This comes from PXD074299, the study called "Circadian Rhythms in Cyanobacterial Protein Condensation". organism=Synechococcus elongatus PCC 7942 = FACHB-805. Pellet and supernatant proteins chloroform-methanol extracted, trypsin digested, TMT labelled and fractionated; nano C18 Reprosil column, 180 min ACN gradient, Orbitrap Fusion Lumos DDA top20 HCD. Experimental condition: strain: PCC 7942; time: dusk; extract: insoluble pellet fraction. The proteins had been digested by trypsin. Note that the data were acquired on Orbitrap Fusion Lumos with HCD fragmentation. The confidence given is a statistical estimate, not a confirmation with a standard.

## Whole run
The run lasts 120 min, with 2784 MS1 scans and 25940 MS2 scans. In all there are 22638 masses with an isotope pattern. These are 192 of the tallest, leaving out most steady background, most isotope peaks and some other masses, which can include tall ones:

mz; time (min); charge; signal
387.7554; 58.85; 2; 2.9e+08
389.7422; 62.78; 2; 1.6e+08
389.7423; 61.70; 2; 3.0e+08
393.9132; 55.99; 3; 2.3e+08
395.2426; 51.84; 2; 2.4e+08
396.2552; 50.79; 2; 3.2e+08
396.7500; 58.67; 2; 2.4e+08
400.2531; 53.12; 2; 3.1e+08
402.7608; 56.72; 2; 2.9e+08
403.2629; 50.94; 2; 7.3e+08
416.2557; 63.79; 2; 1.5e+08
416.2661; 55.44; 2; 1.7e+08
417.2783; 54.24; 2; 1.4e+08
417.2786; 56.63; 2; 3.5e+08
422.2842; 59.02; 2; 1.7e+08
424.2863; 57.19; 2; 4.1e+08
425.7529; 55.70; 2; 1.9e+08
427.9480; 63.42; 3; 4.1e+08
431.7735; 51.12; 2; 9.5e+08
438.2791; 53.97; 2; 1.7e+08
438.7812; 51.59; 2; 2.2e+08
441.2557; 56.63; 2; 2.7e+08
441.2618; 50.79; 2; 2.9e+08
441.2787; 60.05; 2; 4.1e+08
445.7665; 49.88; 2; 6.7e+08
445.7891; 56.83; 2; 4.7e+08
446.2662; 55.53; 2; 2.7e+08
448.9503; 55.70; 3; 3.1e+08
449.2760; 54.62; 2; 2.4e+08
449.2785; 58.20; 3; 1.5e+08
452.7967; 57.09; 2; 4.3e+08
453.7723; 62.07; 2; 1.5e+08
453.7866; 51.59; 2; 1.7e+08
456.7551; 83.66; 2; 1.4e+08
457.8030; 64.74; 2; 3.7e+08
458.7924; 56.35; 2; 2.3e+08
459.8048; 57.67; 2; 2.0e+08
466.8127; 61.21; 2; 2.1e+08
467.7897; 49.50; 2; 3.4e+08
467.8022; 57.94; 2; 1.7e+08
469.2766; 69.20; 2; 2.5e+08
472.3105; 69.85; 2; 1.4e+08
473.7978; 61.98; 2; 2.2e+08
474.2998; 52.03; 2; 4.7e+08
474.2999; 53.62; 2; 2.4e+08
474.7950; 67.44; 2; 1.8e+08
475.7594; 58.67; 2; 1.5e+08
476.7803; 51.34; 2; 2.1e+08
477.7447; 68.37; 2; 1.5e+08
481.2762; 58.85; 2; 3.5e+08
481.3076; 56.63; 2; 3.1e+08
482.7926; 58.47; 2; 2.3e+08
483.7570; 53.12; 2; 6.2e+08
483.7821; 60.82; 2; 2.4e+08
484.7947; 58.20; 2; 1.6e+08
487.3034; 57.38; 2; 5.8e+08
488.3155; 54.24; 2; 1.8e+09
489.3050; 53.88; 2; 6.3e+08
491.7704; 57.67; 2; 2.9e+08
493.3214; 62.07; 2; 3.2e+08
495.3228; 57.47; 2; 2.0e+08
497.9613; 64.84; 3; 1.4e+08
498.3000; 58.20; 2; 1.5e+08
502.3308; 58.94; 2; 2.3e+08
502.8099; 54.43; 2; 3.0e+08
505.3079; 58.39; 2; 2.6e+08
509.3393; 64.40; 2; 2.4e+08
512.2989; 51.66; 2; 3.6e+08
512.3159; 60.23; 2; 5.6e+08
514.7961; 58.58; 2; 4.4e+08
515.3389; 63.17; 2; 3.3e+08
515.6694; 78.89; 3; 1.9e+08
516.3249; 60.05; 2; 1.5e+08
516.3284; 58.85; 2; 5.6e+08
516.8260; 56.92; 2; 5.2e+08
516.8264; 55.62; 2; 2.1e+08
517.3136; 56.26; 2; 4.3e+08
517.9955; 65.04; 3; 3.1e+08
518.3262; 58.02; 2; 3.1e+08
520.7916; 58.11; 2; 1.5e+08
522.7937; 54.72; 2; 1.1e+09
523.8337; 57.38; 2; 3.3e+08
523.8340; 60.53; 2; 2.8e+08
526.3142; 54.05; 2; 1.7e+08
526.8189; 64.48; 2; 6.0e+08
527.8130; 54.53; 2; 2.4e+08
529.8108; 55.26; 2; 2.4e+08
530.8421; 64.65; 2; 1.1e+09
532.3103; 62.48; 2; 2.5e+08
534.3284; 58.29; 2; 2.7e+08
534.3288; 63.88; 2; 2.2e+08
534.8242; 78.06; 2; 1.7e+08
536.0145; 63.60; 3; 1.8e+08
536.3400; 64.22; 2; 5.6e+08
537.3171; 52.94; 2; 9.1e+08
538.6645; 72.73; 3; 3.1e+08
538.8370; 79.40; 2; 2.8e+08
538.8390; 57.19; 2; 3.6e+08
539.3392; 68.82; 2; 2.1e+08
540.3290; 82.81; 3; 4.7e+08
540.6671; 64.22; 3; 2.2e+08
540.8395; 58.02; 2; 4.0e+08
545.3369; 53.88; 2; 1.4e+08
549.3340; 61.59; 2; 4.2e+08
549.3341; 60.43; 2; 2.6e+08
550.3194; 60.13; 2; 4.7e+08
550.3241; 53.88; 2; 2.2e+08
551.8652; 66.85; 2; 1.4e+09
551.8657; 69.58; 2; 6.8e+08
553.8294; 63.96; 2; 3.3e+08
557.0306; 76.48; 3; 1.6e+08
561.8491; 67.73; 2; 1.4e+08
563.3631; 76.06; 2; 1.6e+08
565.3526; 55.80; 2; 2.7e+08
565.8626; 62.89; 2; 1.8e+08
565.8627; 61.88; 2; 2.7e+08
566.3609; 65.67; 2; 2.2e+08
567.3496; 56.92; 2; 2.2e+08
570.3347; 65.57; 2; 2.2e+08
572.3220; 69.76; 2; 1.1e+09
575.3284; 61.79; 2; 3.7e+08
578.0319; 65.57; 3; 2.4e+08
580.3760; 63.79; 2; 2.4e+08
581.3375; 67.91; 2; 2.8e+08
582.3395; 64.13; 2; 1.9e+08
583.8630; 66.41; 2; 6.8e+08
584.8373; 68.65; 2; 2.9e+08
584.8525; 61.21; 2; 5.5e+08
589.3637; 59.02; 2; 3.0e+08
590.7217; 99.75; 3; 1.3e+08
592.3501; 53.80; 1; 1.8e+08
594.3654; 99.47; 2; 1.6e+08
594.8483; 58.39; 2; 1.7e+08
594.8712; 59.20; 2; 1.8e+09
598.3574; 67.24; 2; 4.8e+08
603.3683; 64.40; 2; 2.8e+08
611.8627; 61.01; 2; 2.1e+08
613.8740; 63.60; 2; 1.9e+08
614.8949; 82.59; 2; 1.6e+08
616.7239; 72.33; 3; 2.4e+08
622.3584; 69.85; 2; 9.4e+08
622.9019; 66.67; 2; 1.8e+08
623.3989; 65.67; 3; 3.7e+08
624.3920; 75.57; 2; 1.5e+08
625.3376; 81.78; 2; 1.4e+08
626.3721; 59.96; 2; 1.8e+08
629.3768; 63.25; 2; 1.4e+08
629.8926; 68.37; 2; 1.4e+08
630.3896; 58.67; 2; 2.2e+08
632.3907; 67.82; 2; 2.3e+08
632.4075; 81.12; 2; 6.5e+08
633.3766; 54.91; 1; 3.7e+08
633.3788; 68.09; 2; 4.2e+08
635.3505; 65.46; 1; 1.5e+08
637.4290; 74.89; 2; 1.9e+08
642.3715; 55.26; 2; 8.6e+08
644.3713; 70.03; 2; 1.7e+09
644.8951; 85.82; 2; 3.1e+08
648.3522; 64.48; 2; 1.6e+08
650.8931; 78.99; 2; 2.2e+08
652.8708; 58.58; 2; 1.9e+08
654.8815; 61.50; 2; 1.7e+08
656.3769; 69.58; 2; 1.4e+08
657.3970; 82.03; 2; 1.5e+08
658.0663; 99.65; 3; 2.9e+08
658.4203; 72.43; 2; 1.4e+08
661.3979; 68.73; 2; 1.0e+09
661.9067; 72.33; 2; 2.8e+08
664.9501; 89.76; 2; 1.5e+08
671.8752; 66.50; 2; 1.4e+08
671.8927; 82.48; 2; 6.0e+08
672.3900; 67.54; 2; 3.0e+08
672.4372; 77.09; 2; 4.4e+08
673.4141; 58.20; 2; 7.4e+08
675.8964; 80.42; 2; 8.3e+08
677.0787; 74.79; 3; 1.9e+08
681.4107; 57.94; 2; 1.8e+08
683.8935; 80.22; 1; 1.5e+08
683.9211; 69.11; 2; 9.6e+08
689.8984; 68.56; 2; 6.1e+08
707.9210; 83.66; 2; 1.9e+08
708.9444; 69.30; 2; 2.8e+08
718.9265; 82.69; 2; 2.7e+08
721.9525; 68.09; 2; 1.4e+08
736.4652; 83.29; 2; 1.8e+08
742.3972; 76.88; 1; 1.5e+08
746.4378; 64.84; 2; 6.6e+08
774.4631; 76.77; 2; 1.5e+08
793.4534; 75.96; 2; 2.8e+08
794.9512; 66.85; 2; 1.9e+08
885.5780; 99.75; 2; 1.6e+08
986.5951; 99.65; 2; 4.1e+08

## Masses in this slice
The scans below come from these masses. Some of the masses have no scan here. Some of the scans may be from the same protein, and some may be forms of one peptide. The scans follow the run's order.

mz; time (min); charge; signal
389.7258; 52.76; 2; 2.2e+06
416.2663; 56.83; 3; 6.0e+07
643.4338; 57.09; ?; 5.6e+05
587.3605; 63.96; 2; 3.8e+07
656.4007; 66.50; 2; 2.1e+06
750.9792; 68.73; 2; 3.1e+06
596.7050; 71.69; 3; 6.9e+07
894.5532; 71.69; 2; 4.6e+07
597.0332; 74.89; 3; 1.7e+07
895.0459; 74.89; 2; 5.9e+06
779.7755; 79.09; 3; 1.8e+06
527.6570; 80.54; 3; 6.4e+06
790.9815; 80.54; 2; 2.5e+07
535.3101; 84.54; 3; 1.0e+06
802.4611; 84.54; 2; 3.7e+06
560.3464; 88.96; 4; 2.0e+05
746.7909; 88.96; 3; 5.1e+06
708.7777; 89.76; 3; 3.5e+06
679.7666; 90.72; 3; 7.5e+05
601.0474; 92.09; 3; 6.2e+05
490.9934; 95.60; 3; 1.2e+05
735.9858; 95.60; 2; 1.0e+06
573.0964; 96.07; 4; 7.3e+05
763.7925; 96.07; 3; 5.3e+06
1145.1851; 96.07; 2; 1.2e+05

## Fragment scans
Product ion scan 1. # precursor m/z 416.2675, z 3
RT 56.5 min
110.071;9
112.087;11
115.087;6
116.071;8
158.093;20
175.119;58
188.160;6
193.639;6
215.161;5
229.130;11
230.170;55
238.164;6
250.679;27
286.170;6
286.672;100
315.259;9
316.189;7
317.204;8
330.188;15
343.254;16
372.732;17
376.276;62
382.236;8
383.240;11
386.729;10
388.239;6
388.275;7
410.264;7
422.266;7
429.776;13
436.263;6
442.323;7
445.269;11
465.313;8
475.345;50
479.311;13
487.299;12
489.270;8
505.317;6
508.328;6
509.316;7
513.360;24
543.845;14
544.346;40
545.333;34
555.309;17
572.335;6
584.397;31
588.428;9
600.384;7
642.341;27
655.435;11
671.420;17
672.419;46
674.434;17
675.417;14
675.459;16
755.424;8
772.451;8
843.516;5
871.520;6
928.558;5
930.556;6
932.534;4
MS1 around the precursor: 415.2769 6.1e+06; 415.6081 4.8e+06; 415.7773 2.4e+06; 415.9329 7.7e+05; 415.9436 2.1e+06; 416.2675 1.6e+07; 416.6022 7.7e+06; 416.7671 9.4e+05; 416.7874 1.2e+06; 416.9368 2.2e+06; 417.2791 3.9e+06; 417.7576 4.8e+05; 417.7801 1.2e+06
Peptide call: [+229.1629]-RADSLVK[+229.1629] 99%
Source protein: Outer membrane protein (Synpcc7942_0620, Q31QL7)
Fragment matches: 112.09 (R-NH3 immonium); 193.64 (b_1(2+)); 230.17 (whole tag); 286.67 (b_3(2+)); 330.19 (b_4(2+)); 376.28 (y_1); 386.73 (b_5(2+)); 410.26 (precursor-H2O(3+)); 436.26 (b_6(2+)); 475.35 (y_2); 544.35 (a_3); 555.31 (b_3-NH3); 572.34 (b_3); 588.43 (y_3); 642.34 (b_4-NH3); 675.46 (y_4); 755.42 (b_5-NH3); 772.45 (b_5); 843.52 (y_6-H2O); 871.52 (b_6)

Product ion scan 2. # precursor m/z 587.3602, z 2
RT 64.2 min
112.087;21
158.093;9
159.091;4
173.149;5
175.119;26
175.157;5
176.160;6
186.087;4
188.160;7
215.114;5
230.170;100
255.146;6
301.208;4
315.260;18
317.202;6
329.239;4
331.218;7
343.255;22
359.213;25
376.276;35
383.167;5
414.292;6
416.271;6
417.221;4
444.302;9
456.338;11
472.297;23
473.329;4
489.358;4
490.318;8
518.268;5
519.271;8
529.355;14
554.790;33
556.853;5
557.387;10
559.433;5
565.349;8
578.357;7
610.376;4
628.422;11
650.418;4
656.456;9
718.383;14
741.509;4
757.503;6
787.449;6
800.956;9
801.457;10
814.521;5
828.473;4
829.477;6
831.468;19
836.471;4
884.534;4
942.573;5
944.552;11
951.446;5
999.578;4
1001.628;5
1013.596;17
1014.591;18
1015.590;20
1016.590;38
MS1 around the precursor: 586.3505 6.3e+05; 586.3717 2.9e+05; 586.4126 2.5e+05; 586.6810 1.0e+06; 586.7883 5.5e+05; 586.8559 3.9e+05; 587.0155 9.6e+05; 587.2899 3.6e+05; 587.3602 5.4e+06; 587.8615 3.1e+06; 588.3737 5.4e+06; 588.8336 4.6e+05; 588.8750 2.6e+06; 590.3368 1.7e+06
Peptide call: [+229.1629]-LITVTGQGR 99%
Source protein: Outer membrane protein (Synpcc7942_0620, Q31QL7)
Fragment matches: 112.09 (R-NH3 immonium); 158.09 (y_1-NH3); 175.12 (y_1); 215.11 (y_2-NH3); 230.17 (whole tag); 315.26 (a_1); 343.26 (b_1); 417.22 (y_4); 456.34 (b_2); 518.27 (y_5); 557.39 (b_3); 578.36 (precursor-H2O(2+)); 656.46 (b_4); 718.38 (y_7); 757.50 (b_5); 814.52 (b_6); 831.47 (y_8)

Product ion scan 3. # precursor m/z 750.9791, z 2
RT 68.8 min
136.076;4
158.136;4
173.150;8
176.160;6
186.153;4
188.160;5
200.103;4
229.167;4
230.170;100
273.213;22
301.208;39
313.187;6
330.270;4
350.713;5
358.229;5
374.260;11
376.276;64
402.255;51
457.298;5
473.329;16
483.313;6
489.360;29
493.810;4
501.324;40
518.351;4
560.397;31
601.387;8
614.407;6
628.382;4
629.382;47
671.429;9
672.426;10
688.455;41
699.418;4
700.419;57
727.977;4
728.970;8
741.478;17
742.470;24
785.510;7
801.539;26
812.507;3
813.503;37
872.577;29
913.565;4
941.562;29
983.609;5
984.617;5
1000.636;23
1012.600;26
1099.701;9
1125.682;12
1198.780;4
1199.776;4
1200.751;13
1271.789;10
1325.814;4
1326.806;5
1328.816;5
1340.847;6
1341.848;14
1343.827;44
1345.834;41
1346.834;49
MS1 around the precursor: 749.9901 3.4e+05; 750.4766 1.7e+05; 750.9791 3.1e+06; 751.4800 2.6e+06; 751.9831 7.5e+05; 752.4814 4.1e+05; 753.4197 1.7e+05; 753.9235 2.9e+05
Peptide call: [+229.1629]-ATVQAIQAIK[+229.1629] 99%
Source protein: Allophycocyanin beta chain (apcB, P06113)
Fragment matches: 200.10 (int. QA); 230.17 (whole tag); 273.21 (a_1); 301.21 (b_1); 313.19 (int. QAI); 374.26 (a_2); 376.28 (y_1); 402.26 (b_2); 473.33 (a_3); 483.31 (b_3-H2O); 489.36 (y_2); 501.32 (b_3); 560.40 (y_3); 601.39 (a_4); 629.38 (b_4); 671.43 (y_4-NH3); 672.43 (a_5); 688.46 (y_4); 700.42 (b_5); 742.47 (precursor-NH3(2+)); 785.51 (a_6); 801.54 (y_5); 813.50 (b_6); 872.58 (y_6); 913.57 (a_7); 941.56 (b_7); 983.61 (y_7-NH3); 984.62 (a_8); 1000.64 (y_7); 1012.60 (b_8); 1099.70 (y_8); 1125.68 (b_9); 1200.75 (y_9)

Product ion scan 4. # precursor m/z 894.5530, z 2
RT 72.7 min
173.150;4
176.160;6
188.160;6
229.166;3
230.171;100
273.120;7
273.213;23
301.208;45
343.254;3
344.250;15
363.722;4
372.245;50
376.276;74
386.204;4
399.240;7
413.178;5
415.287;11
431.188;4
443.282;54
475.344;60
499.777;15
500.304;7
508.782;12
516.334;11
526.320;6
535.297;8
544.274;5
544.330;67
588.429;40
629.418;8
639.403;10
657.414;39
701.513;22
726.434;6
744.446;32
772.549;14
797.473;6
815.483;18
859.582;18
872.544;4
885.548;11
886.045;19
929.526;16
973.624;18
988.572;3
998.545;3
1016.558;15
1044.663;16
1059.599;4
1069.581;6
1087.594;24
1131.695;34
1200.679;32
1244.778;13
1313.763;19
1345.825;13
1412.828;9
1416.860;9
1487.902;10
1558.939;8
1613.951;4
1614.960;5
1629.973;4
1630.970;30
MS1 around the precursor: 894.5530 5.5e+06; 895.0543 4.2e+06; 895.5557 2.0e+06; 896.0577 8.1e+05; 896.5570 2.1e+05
Peptide call: [+229.1629]-AAATISANSALIVK[+229.1629] 99%
Source protein: Allophycocyanin beta chain (apcB, P06113)
Fragment matches: 230.17 (whole tag); 273.12 (int. SAN); 273.21 (a_1); 301.21 (b_1); 344.25 (a_2); 372.25 (b_2); 376.28 (y_1); 386.20 (int. ISAN); 415.29 (a_3); 443.28 (b_3); 475.34 (y_2); 516.33 (a_4); 526.32 (b_4-H2O); 544.33 (b_4); 588.43 (y_3); 629.42 (a_5); 639.40 (b_5-H2O); 657.41 (b_5); 701.51 (y_4); 726.43 (b_6-H2O); 744.45 (b_6); 772.55 (y_5); 797.47 (b_7-H2O); 815.48 (b_7); 859.58 (y_6); 885.55 (precursor-H2O(2+)); 886.05 (precursor-NH3(2+)); 929.53 (b_8); 973.62 (y_7); 988.57 (a_9); 998.55 (b_9-H2O); 1016.56 (b_9); 1044.66 (y_8); 1059.60 (a_10); 1069.58 (b_10-H2O); 1087.59 (b_10); 1131.70 (y_9); 1200.68 (b_11); 1244.78 (y_10); 1313.76 (b_12); 1345.83 (y_11); 1412.83 (b_13); 1416.86 (y_12); 1487.90 (y_13)

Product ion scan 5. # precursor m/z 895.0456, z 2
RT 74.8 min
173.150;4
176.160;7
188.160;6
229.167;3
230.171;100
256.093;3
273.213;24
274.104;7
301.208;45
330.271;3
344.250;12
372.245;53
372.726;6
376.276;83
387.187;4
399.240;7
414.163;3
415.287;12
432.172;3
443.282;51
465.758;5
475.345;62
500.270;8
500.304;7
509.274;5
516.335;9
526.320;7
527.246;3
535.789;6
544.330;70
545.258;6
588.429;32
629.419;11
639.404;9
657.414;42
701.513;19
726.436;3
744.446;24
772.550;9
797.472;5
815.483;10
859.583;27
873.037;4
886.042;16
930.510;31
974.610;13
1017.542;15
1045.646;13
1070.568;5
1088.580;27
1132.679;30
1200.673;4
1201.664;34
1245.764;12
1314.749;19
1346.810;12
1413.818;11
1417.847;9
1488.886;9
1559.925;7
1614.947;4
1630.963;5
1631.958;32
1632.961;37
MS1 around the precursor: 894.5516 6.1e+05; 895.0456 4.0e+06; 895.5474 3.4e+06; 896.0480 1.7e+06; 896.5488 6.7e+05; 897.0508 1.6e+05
Compared with scan 4, the neutral mass is about 0.99 Da heavier. Shared peaks include that scan's b_6, b_7, y_1, y_2, y_3, y_4, y_5 and y_6. Shifted by that mass: that scan's b_8 to 930.51, b_9 to 1017.54, b_10 to 1088.58, b_11 to 1201.66, b_12 to 1314.75.
Peptide call: [+229.1629]-AAATISAN[+0.9840]SALIVK[+229.1629] 99%
Source protein: Allophycocyanin beta chain (apcB, P06113)
Fragment matches: 230.17 (whole tag); 256.09 (int. SAN[+0.9840]-H2O); 273.21 (a_1); 274.10 (int. SAN[+0.9840]); 301.21 (b_1); 344.25 (a_2); 372.25 (b_2); 376.28 (y_1); 387.19 (int. ISAN[+0.9840]); 415.29 (a_3); 443.28 (b_3); 475.35 (y_2); 516.34 (a_4); 526.32 (b_4-H2O); 544.33 (b_4); 588.43 (y_3); 629.42 (a_5); 639.40 (b_5-H2O); 657.41 (b_5); 701.51 (y_4); 726.44 (b_6-H2O); 744.45 (b_6); 772.55 (y_5); 797.47 (b_7-H2O); 815.48 (b_7); 859.58 (y_6); 886.04 (precursor-H2O(2+)); 930.51 (b_8); 974.61 (y_7); 1017.54 (b_9); 1045.65 (y_8); 1070.57 (b_10-H2O); 1088.58 (b_10); 1132.68 (y_9); 1201.66 (b_11); 1245.76 (y_10); 1314.75 (b_12); 1346.81 (y_11); 1413.82 (b_13); 1417.85 (y_12); 1488.89 (y_13)

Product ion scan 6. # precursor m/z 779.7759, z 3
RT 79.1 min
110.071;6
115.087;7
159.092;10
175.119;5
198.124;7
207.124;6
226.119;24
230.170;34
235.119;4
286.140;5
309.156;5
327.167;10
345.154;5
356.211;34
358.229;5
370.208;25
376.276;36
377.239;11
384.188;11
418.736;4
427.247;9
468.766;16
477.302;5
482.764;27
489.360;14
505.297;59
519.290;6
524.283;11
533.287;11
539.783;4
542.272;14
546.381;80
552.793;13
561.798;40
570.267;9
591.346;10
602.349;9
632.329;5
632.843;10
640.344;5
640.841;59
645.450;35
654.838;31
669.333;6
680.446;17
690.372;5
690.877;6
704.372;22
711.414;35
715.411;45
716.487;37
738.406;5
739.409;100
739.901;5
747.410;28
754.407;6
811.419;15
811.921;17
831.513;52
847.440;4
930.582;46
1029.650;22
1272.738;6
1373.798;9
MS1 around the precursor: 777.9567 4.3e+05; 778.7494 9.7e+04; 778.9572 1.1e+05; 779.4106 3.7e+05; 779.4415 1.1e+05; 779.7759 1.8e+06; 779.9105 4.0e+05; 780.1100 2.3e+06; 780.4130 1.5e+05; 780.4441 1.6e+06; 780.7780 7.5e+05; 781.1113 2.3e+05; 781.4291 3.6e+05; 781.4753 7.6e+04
Peptide call: [+229.1629]-FQPHPQTGWVVDAVGLK[+229.1629] 99%
Source protein: 3-mercaptopyruvate sulfurtransferase (Synpcc7942_2427, Q31KG2)
Fragment matches: 110.07 (H immonium); 159.09 (W immonium); 198.12 (int. QP-CO); 207.12 (int. PH-CO); 226.12 (int. QP); 230.17 (whole tag); 235.12 (int. PH); 286.14 (int. VDA); 309.16 (int. PQT-H2O); 327.17 (int. PQT); 345.15 (int. TGW); 370.21 (b_4(2+)); 376.28 (y_1); 377.24 (b_1); 384.19 (int. PQTG); 418.74 (b_5(2+)); 477.30 (a_2); 482.76 (b_6(2+)); 489.36 (y_2); 505.30 (b_2); 524.28 (b_7-H2O(2+)); 533.29 (b_7(2+)); 546.38 (y_3); 552.79 (b_8-H2O(2+)); 561.80 (b_8(2+)); 570.27 (int. PQTGW); 602.35 (b_3); 645.45 (y_4); 654.84 (b_9(2+)); 669.33 (int. PQTGWV); 704.37 (b_10(2+)); 711.41 (a_4); 716.49 (y_5); 739.41 (b_4); 811.42 (b_12(2+)); 811.92 (b_12(2+)+i); 831.51 (y_6); 930.58 (y_7); 1029.65 (y_8); 1373.80 (y_11)

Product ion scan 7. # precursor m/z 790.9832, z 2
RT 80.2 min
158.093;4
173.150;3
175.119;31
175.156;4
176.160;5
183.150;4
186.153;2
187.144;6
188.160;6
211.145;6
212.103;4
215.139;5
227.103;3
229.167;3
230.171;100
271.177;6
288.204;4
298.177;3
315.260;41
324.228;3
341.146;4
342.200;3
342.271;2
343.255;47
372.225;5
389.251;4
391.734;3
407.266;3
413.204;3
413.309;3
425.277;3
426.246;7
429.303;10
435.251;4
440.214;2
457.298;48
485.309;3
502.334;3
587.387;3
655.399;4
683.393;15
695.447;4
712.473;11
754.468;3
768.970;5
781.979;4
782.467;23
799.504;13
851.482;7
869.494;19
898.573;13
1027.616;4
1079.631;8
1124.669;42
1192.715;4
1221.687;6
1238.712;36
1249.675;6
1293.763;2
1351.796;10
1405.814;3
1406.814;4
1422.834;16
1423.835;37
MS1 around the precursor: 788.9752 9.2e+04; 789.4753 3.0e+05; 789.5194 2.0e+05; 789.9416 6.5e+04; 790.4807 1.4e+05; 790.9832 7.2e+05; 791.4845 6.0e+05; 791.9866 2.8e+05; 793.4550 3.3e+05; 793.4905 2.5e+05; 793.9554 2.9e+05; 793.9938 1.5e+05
Peptide call: [+229.1629]-INPEVSPLLTIR 99%
Source protein: Uncharacterized protein SEN0022 (SEN0022, Q8GJL8)
Fragment matches: 158.09 (y_1-NH3); 175.12 (y_1); 183.15 (int. PL-CO); 187.14 (int. LT-CO); 211.15 (int. PL); 212.10 (int. NP); 215.14 (int. LT); 227.10 (int. PE); 230.17 (whole tag); 271.18 (y_2-NH3); 288.20 (y_2); 298.18 (int. SPL); 315.26 (a_1); 324.23 (int. PLL); 341.15 (int. NPE); 343.26 (b_1); 372.23 (y_3-NH3); 389.25 (y_3); 413.20 (int. PEVS); 425.28 (int. PLLT); 429.30 (a_2); 440.21 (int. NPEV); 457.30 (b_2); 485.31 (y_4-NH3); 502.33 (y_4); 655.40 (a_4); 683.39 (b_4); 695.45 (y_6-NH3); 712.47 (y_6); 754.47 (a_5); 781.98 (precursor-H2O(2+)); 782.47 (b_5); 799.50 (y_7); 851.48 (b_6-H2O); 869.49 (b_6); 898.57 (y_8); 1027.62 (y_9); 1079.63 (b_8); 1124.67 (y_10); 1192.72 (b_9); 1221.69 (y_11-NH3); 1238.71 (y_11); 1293.76 (b_10)

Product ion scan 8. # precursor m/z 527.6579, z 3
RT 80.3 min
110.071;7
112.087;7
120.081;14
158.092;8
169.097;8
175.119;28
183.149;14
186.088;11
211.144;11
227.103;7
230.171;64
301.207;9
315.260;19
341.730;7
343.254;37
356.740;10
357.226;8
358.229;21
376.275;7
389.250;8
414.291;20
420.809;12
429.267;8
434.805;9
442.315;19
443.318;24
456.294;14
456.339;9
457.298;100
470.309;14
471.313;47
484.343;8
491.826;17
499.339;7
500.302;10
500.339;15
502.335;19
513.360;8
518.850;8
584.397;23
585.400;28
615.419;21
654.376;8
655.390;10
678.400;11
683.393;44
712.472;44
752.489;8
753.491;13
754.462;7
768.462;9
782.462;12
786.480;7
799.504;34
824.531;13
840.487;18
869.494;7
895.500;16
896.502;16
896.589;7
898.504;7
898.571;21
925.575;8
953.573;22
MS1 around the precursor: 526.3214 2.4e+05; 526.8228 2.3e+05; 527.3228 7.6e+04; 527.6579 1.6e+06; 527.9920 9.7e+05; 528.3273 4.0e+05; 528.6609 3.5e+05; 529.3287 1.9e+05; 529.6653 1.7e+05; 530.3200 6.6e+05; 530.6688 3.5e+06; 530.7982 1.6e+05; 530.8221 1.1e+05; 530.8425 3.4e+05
The same neutral mass as scan 7, at another charge and at about the same time. Recurring here: that scan's b_5, b_6, y_1, y_3, y_4, y_6, y_7 and y_8.
Peptide call: [+229.1629]-INPEVSPLLTIR 99%
Source protein: Uncharacterized protein SEN0022 (SEN0022, Q8GJL8)
Fragment matches: 112.09 (R-NH3 immonium); 158.09 (y_1-NH3); 175.12 (y_1); 230.17 (whole tag); 315.26 (a_1); 343.25 (b_1); 356.74 (y_6(2+)); 389.25 (y_3); 457.30 (b_2); 502.34 (y_4); 615.42 (y_5); 655.39 (a_4); 683.39 (b_4); 712.47 (y_6); 754.46 (a_5); 782.46 (b_5); 799.50 (y_7); 869.49 (b_6); 898.57 (y_8)

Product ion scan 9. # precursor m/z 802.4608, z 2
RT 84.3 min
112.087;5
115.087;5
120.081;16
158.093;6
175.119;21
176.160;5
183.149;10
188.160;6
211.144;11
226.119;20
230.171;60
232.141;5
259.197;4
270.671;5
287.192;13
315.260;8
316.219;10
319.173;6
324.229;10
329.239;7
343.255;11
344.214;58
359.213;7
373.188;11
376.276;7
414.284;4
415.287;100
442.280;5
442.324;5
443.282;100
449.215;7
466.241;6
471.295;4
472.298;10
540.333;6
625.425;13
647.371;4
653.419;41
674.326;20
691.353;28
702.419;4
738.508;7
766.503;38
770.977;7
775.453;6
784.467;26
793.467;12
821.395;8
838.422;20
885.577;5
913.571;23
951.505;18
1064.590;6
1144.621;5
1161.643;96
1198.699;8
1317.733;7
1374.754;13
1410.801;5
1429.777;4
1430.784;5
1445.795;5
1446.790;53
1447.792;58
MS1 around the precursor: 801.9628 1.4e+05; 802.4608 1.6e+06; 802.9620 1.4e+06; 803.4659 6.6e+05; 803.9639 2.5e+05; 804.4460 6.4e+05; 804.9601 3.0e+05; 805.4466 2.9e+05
Peptide call: [+229.1629]-GGVPIIFPQFSGR 99%
Source protein: Putative glucose-6-phosphate 1-epimerase (Synpcc7942_0846, Q31PZ2)
Fragment matches: 112.09 (R-NH3 immonium); 120.08 (F immonium); 158.09 (y_1-NH3); 175.12 (y_1); 183.15 (int. PI-CO); 211.14 (int. PI); 226.12 (int. PQ); 230.17 (whole tag); 232.14 (y_2); 259.20 (a_1); 287.19 (b_1); 316.22 (a_2); 319.17 (y_3); 324.23 (int. PII); 344.21 (b_2); 373.19 (int. FPQ); 415.29 (a_3); 443.28 (b_3); 449.22 (y_4-NH3); 466.24 (y_4); 471.30 (int. PIIF); 540.33 (b_4); 625.43 (a_5); 653.42 (b_5); 674.33 (y_6-NH3); 691.35 (y_6); 738.51 (a_6); 766.50 (b_6); 821.40 (y_7-NH3); 838.42 (y_7); 885.58 (a_7); 913.57 (b_7); 951.51 (y_8); 1064.59 (y_9); 1144.62 (y_10-NH3); 1161.64 (y_10); 1317.73 (y_12)

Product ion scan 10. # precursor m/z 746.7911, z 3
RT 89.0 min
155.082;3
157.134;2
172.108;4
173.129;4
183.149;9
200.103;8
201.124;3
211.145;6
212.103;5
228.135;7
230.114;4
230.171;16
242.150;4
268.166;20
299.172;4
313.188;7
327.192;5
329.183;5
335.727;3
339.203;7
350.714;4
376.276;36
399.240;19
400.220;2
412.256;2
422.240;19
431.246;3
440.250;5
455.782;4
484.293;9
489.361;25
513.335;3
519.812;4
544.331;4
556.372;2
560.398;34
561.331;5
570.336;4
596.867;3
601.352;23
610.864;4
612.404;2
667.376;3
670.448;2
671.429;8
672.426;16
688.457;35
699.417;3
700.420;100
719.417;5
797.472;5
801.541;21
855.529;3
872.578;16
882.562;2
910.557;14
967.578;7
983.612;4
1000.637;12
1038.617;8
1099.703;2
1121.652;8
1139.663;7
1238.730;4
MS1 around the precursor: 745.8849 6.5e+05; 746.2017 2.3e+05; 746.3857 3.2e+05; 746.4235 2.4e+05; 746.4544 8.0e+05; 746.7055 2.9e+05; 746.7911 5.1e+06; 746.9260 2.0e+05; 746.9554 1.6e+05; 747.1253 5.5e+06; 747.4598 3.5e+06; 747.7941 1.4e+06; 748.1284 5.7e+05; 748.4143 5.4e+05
Relative to scan 3, the neutral mass is about 737.41 Da heavier. Recurring here: scan 3's y_1, y_2, y_3, y_4, y_5, y_6, y_7 and y_8. Shifted by that mass: scan 3's b_1 to 1038.62 (b_9 here), b_2 to 1139.66 (b_10 here), b_3 to 1238.73 (b_11 here).
Peptide call: [+229.1629]-NSLGVPIGATVQAIQAIK[+229.1629] 99%
Source protein: Allophycocyanin beta chain (apcB, P06113)
Fragment matches: 172.11 (int. QA-CO); 173.13 (int. SL-CO); 183.15 (int. PI-CO); 200.10 (int. QA); 201.12 (int. SL); 211.15 (int. PI); 212.10 (int. GAT-H2O); 228.14 (int. VQ); 230.11 (int. GAT); 230.17 (whole tag); 242.15 (int. IQ); 268.17 (int. PIG); 299.17 (int. VQA); 313.19 (int. QAI); 329.18 (int. TVQ); 339.20 (int. PIGA); 376.28 (y_1); 400.22 (int. ATVQ); 412.26 (int. VQAI); 431.25 (b_2); 440.25 (int. PIGAT); 489.36 (y_2); 544.33 (b_3); 560.40 (y_3); 601.35 (b_4); 670.45 (y_4-H2O); 671.43 (y_4-NH3); 672.43 (a_5); 688.46 (y_4); 700.42 (b_5); 797.47 (b_6); 801.54 (y_5); 872.58 (y_6); 882.56 (a_7); 910.56 (b_7); 967.58 (b_8); 983.61 (y_7-NH3); 1000.64 (y_7); 1038.62 (b_9); 1099.70 (y_8); 1121.65 (b_10-H2O); 1139.66 (b_10); 1238.73 (b_11)

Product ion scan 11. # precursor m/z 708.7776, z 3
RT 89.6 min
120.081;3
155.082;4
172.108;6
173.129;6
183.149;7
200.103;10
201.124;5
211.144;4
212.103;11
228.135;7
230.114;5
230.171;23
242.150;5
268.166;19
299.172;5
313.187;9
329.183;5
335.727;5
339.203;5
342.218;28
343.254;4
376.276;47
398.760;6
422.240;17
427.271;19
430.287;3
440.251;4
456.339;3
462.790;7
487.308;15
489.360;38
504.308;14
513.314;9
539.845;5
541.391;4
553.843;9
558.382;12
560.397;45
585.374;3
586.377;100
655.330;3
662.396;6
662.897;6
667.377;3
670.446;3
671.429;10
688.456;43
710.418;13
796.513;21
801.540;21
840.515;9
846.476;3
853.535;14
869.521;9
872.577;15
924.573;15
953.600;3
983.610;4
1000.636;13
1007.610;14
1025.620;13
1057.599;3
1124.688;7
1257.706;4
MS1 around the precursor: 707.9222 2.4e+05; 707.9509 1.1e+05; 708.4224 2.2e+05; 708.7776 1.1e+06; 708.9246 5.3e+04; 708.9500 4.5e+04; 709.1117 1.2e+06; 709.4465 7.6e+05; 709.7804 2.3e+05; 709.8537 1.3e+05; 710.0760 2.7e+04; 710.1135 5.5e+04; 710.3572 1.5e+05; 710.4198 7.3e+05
Relative to scan 10, the neutral mass is about 114.04 Da lighter. The peaks in common include that scan's y_1, y_2, y_3, y_4, y_5, y_6 and y_7. Shifted by that mass: that scan's b_3 to 430.29 (b_2 here), b_4 to 487.31 (b_3 here), b_5 to 586.38 (b_4 here), b_7 to 796.51 (b_6 here), b_8 to 853.54 (b_7 here).
Peptide call: [+229.1629]-SLGVPIGATVQAIQAIK[+229.1629] 99%
Source protein: Allophycocyanin beta chain (apcB, P06113)
Fragment matches: 172.11 (int. QA-CO); 173.13 (int. TV-CO); 183.15 (int. PI-CO); 200.10 (int. QA); 201.12 (int. TV); 211.14 (int. PI); 212.10 (int. GAT-H2O); 228.14 (int. VQ); 230.11 (int. GAT); 230.17 (whole tag); 242.15 (int. IQ); 268.17 (int. PIG); 299.17 (int. VQA); 313.19 (int. QAI); 329.18 (int. TVQ); 339.20 (int. PIGA); 376.28 (y_1); 430.29 (b_2); 440.25 (int. PIGAT); 487.31 (b_3); 489.36 (y_2); 558.38 (a_4); 560.40 (y_3); 586.38 (b_4); 670.45 (y_4-H2O); 671.43 (y_4-NH3); 688.46 (y_4); 796.51 (b_6); 801.54 (y_5); 853.54 (b_7); 872.58 (y_6); 924.57 (b_8); 983.61 (y_7-NH3); 1000.64 (y_7); 1007.61 (b_9-H2O); 1025.62 (b_9); 1124.69 (b_10)

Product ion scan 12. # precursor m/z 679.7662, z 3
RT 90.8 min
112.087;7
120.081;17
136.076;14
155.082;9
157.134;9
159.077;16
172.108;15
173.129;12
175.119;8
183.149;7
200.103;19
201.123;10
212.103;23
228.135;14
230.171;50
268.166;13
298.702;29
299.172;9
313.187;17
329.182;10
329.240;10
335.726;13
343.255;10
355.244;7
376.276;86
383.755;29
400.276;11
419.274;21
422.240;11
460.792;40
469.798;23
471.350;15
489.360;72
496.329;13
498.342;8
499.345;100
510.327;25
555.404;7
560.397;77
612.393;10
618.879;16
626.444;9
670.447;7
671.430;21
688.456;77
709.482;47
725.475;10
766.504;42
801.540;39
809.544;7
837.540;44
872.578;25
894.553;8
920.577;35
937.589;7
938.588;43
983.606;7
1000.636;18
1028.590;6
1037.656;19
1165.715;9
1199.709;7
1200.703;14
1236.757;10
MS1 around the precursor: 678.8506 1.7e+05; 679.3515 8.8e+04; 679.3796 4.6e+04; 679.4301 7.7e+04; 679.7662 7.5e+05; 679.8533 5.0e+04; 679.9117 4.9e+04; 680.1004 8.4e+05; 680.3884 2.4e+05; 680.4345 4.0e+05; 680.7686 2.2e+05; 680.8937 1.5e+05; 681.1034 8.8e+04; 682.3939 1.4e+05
Compared with scan 11, this peptide measures about 87.03 Da lighter. The peaks in common include that scan's y_1, y_2, y_3, y_4, y_5, y_6 and y_7. Shifted by that mass: that scan's b_2 to 343.26 (b_1 here), b_3 to 400.28 (b_2 here), b_4 to 499.35 (b_3 here), b_6 to 709.48 (b_5 here), b_7 to 766.50 (b_6 here).
Peptide call: [+229.1629]-LGVPIGATVQAIQAIK[+229.1629] 99%
Source protein: Allophycocyanin beta chain (apcB, P06113)
Fragment matches: 172.11 (int. QA-CO); 173.13 (int. TV-CO); 200.10 (int. QA); 201.12 (int. TV); 228.14 (int. VQ); 230.17 (whole tag); 268.17 (int. PIG); 299.17 (int. VQA); 313.19 (int. QAI); 329.18 (int. TVQ); 343.26 (b_1); 376.28 (y_1); 400.28 (b_2); 471.35 (a_3); 489.36 (y_2); 499.35 (b_3); 560.40 (y_3); 670.45 (y_4-H2O); 671.43 (y_4-NH3); 688.46 (y_4); 709.48 (b_5); 766.50 (b_6); 801.54 (y_5); 809.54 (a_7); 837.54 (b_7); 872.58 (y_6); 920.58 (b_8-H2O); 938.59 (b_8); 983.61 (y_7-NH3); 1000.64 (y_7); 1037.66 (b_9); 1165.72 (b_10); 1236.76 (b_11)

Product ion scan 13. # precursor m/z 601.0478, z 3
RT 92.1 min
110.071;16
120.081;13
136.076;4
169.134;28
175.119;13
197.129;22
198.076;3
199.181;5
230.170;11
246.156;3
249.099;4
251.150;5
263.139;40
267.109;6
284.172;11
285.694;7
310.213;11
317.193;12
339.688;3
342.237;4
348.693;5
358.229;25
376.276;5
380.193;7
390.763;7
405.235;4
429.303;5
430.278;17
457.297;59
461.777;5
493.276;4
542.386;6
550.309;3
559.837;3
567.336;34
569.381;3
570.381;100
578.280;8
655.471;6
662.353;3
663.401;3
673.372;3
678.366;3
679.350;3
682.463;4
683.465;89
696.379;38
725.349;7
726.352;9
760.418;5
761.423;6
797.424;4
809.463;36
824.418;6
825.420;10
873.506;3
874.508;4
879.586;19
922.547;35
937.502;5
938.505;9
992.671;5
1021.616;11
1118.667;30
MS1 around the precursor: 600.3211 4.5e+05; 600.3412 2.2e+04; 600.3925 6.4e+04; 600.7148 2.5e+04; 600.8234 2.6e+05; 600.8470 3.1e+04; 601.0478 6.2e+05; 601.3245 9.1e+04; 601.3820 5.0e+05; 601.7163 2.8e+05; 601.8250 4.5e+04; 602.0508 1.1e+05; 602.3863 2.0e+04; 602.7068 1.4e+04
Peptide call: [+229.1629]-QVLIPVLIEHLAAR 99%
Source protein: Phosphoglucomutase (Synpcc7942_1268, Q31NS1)
Fragment matches: 110.07 (H immonium); 169.13 (int. PV-CO); 175.12 (y_1); 197.13 (int. PV); 230.17 (whole tag); 246.16 (y_2); 249.10 (int. EH-H2O); 251.15 (int. HL); 267.11 (int. EH); 284.17 (y_5(2+)); 310.21 (int. IPV); 317.19 (y_3); 339.69 (y_6-H2O(2+)); 348.69 (y_6(2+)); 358.23 (b_1); 380.19 (int. IEH); 405.24 (y_7(2+)); 429.30 (a_2); 430.28 (y_4); 457.30 (b_2); 461.78 (y_8(2+)); 493.28 (int. LIEH); 542.39 (a_3); 550.31 (y_5-NH3); 559.84 (y_10(2+)); 567.34 (y_5); 570.38 (b_3); 655.47 (a_4); 678.37 (y_6-H2O); 679.35 (y_6-NH3); 683.47 (b_4); 696.38 (y_6); 809.46 (y_7); 879.59 (b_6); 922.55 (y_8); 992.67 (b_7); 1021.62 (y_9); 1118.67 (y_10)

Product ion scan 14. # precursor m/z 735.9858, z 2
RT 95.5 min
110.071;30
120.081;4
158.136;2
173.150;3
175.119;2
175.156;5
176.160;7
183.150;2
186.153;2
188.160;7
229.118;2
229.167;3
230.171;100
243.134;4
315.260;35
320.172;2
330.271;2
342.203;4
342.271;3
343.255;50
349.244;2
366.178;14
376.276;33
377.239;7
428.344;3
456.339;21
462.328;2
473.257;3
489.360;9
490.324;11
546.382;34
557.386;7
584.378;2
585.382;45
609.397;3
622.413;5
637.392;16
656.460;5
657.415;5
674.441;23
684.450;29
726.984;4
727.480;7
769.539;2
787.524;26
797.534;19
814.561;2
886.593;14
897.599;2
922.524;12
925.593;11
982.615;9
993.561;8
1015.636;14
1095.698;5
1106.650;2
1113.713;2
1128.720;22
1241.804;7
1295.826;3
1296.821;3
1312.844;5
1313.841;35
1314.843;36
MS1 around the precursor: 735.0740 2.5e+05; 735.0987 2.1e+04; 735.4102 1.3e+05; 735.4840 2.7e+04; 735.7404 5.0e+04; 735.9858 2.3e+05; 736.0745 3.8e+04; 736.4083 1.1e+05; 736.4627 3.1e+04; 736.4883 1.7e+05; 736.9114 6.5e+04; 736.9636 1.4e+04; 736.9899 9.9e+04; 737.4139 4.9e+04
Peptide call: [+229.1629]-ILEVLQGLK[+229.1629] 99%
Source protein: Ferric uptake regulator, FUR family (Synpcc7942_0817, Q31Q20)
Fragment matches: 229.12 (int. EV); 230.17 (whole tag); 243.13 (int. LE); 315.26 (a_1); 342.20 (int. LEV); 343.26 (b_1); 376.28 (y_1); 428.34 (a_2); 456.34 (b_2); 489.36 (y_2); 546.38 (y_3); 557.39 (a_3); 585.38 (b_3); 656.46 (a_4); 657.42 (y_4-NH3); 674.44 (y_4); 684.45 (b_4); 726.98 (precursor-H2O(2+)); 727.48 (precursor-NH3(2+)); 769.54 (a_5); 787.52 (y_5); 797.53 (b_5); 886.59 (y_6); 897.60 (a_6); 925.59 (b_6); 982.62 (b_7); 1015.64 (y_7); 1095.70 (b_8); 1128.72 (y_8)

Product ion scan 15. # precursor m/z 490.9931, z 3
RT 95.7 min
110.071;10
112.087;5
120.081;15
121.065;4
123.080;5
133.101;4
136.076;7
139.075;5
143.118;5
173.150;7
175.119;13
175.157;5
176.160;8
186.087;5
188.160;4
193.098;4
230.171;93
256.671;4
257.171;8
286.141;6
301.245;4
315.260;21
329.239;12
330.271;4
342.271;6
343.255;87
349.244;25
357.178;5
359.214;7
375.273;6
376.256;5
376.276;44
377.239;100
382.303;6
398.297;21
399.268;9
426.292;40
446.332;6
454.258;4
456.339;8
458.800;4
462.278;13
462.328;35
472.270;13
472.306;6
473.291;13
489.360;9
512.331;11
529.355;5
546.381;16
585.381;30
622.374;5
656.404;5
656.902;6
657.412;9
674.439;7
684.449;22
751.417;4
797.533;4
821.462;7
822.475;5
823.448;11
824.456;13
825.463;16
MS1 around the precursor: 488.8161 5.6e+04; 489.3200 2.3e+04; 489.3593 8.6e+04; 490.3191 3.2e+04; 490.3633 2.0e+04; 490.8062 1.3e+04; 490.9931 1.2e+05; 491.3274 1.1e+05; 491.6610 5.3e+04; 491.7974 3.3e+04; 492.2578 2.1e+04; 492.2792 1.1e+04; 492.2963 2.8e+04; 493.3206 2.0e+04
Same neutral mass as scan 14, at another charge and at about the same time. The peaks in common include that scan's b_2, b_3, b_4, b_5, y_1, y_2, y_3 and y_4.
Peptide call: [+229.1629]-ILEVLQGLK[+229.1629] 99%
Source protein: Ferric uptake regulator, FUR family (Synpcc7942_0817, Q31Q20)
Fragment matches: 230.17 (whole tag); 315.26 (a_1); 343.26 (b_1); 376.28 (y_1); 456.34 (b_2); 489.36 (y_2); 529.36 (y_3-NH3); 546.38 (y_3); 585.38 (b_3); 657.41 (y_4-NH3); 674.44 (y_4); 684.45 (b_4); 797.53 (b_5)

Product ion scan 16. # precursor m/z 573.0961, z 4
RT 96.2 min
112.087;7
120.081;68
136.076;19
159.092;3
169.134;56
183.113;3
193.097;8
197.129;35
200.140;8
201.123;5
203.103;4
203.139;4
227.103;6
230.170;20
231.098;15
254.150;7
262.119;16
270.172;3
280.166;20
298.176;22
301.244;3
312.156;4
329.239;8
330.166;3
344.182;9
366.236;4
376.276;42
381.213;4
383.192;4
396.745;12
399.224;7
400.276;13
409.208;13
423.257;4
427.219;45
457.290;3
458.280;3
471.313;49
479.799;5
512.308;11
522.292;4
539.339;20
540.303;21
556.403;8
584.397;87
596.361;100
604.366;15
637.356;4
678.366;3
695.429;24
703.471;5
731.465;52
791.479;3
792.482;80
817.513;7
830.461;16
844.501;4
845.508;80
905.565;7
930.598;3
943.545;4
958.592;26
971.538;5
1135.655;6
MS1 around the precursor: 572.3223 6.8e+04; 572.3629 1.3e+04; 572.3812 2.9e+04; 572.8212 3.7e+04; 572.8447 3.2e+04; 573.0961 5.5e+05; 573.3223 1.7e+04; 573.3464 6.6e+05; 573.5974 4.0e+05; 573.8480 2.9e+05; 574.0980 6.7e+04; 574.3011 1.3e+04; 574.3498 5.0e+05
Peptide call: [+229.1629]-VAALFNIPVTELPVGYK[+229.1629] 99%
Source protein: Phosphoglucomutase (Synpcc7942_1268, Q31NS1)
Fragment matches: 120.08 (F immonium); 136.08 (Y immonium); 169.13 (int. PV-CO); 183.11 (int. VT-H2O); 197.13 (int. PV); 201.12 (int. VT); 203.10 (int. TE-CO); 230.17 (whole tag); 231.10 (int. TE); 254.15 (int. PVG); 262.12 (int. FN); 270.17 (y_2(2+)); 280.17 (int. PVT-H2O); 298.18 (int. PVT); 301.24 (a_1); 312.16 (int. VTE-H2O); 329.24 (b_1); 330.17 (int. VTE); 344.18 (int. TEL); 376.28 (y_1); 396.75 (y_5(2+)); 400.28 (b_2); 427.22 (int. PVTE); 471.31 (b_3); 539.34 (y_2); 540.30 (int. PVTEL); 556.40 (a_4); 584.40 (b_4); 596.36 (y_3); 637.36 (int. PVTELP); 695.43 (y_4); 703.47 (a_5); 731.47 (b_5); 792.48 (y_5); 817.51 (a_6); 845.51 (b_6); 905.57 (y_6); 930.60 (a_7); 958.59 (b_7); 1135.66 (y_8)

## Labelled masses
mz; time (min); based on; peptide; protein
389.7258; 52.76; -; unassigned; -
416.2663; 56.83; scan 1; [+229.1629]-RADSLVK[+229.1629]; Outer membrane protein (Q31QL7)
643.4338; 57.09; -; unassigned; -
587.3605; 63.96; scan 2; [+229.1629]-LITVTGQGR; Outer membrane protein (Q31QL7)
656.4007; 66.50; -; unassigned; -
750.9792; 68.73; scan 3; [+229.1629]-ATVQAIQAIK[+229.1629]; apcB
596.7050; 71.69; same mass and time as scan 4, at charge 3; [+229.1629]-AAATISANSALIVK[+229.1629]; apcB
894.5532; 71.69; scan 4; [+229.1629]-AAATISANSALIVK[+229.1629]; apcB
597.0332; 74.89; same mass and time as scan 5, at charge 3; [+229.1629]-AAATISAN[+0.9840]SALIVK[+229.1629]; apcB
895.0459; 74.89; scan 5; [+229.1629]-AAATISAN[+0.9840]SALIVK[+229.1629]; apcB
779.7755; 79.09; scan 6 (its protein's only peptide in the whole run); [+229.1629]-FQPHPQTGWVVDAVGLK[+229.1629]; 3-mercaptopyruvate sulfurtransferase (Q31KG2) (rests on one peptide)
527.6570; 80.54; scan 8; [+229.1629]-INPEVSPLLTIR; Uncharacterized protein SEN0022 (Q8GJL8)
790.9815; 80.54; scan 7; [+229.1629]-INPEVSPLLTIR; Uncharacterized protein SEN0022 (Q8GJL8)
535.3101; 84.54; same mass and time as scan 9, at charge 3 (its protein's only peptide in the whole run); [+229.1629]-GGVPIIFPQFSGR; Putative glucose-6-phosphate 1-epimerase (Q31PZ2) (rests on one peptide)
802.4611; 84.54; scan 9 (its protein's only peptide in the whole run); [+229.1629]-GGVPIIFPQFSGR; Putative glucose-6-phosphate 1-epimerase (Q31PZ2) (rests on one peptide)
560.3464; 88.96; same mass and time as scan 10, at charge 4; [+229.1629]-NSLGVPIGATVQAIQAIK[+229.1629]; apcB
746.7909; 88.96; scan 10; [+229.1629]-NSLGVPIGATVQAIQAIK[+229.1629]; apcB
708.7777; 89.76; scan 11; [+229.1629]-SLGVPIGATVQAIQAIK[+229.1629]; apcB
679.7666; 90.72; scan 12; [+229.1629]-LGVPIGATVQAIQAIK[+229.1629]; apcB
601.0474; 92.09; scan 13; [+229.1629]-QVLIPVLIEHLAAR; Phosphoglucomutase (Q31NS1)
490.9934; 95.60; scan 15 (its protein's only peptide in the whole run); [+229.1629]-ILEVLQGLK[+229.1629]; Ferric uptake regulator, FUR family (Q31Q20) (rests on one peptide)
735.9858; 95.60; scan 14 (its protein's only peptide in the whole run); [+229.1629]-ILEVLQGLK[+229.1629]; Ferric uptake regulator, FUR family (Q31Q20) (rests on one peptide)
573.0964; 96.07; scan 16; [+229.1629]-VAALFNIPVTELPVGYK[+229.1629]; Phosphoglucomutase (Q31NS1)
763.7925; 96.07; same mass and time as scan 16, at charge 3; [+229.1629]-VAALFNIPVTELPVGYK[+229.1629]; Phosphoglucomutase (Q31NS1)
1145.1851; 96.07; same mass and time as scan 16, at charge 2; [+229.1629]-VAALFNIPVTELPVGYK[+229.1629]; Phosphoglucomutase (Q31NS1)

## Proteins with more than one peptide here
- Scans 1 and 2: 2 peptides of Outer membrane protein (Synpcc7942_0620, Q31QL7). These scans cover residues 34-42 and 73-79 of its 234 residues.
- Scans 3, 4, 5, 10, 11 and 12: 5 peptides of Allophycocyanin beta chain (apcB, P06113). These scans cover residues 40-53 and 117-134 of its 161 residues.
- Scans 13 and 16: 2 peptides of Phosphoglucomutase (Synpcc7942_1268, Q31NS1). These scans cover residues 279-292 and 312-328 of its 484 residues.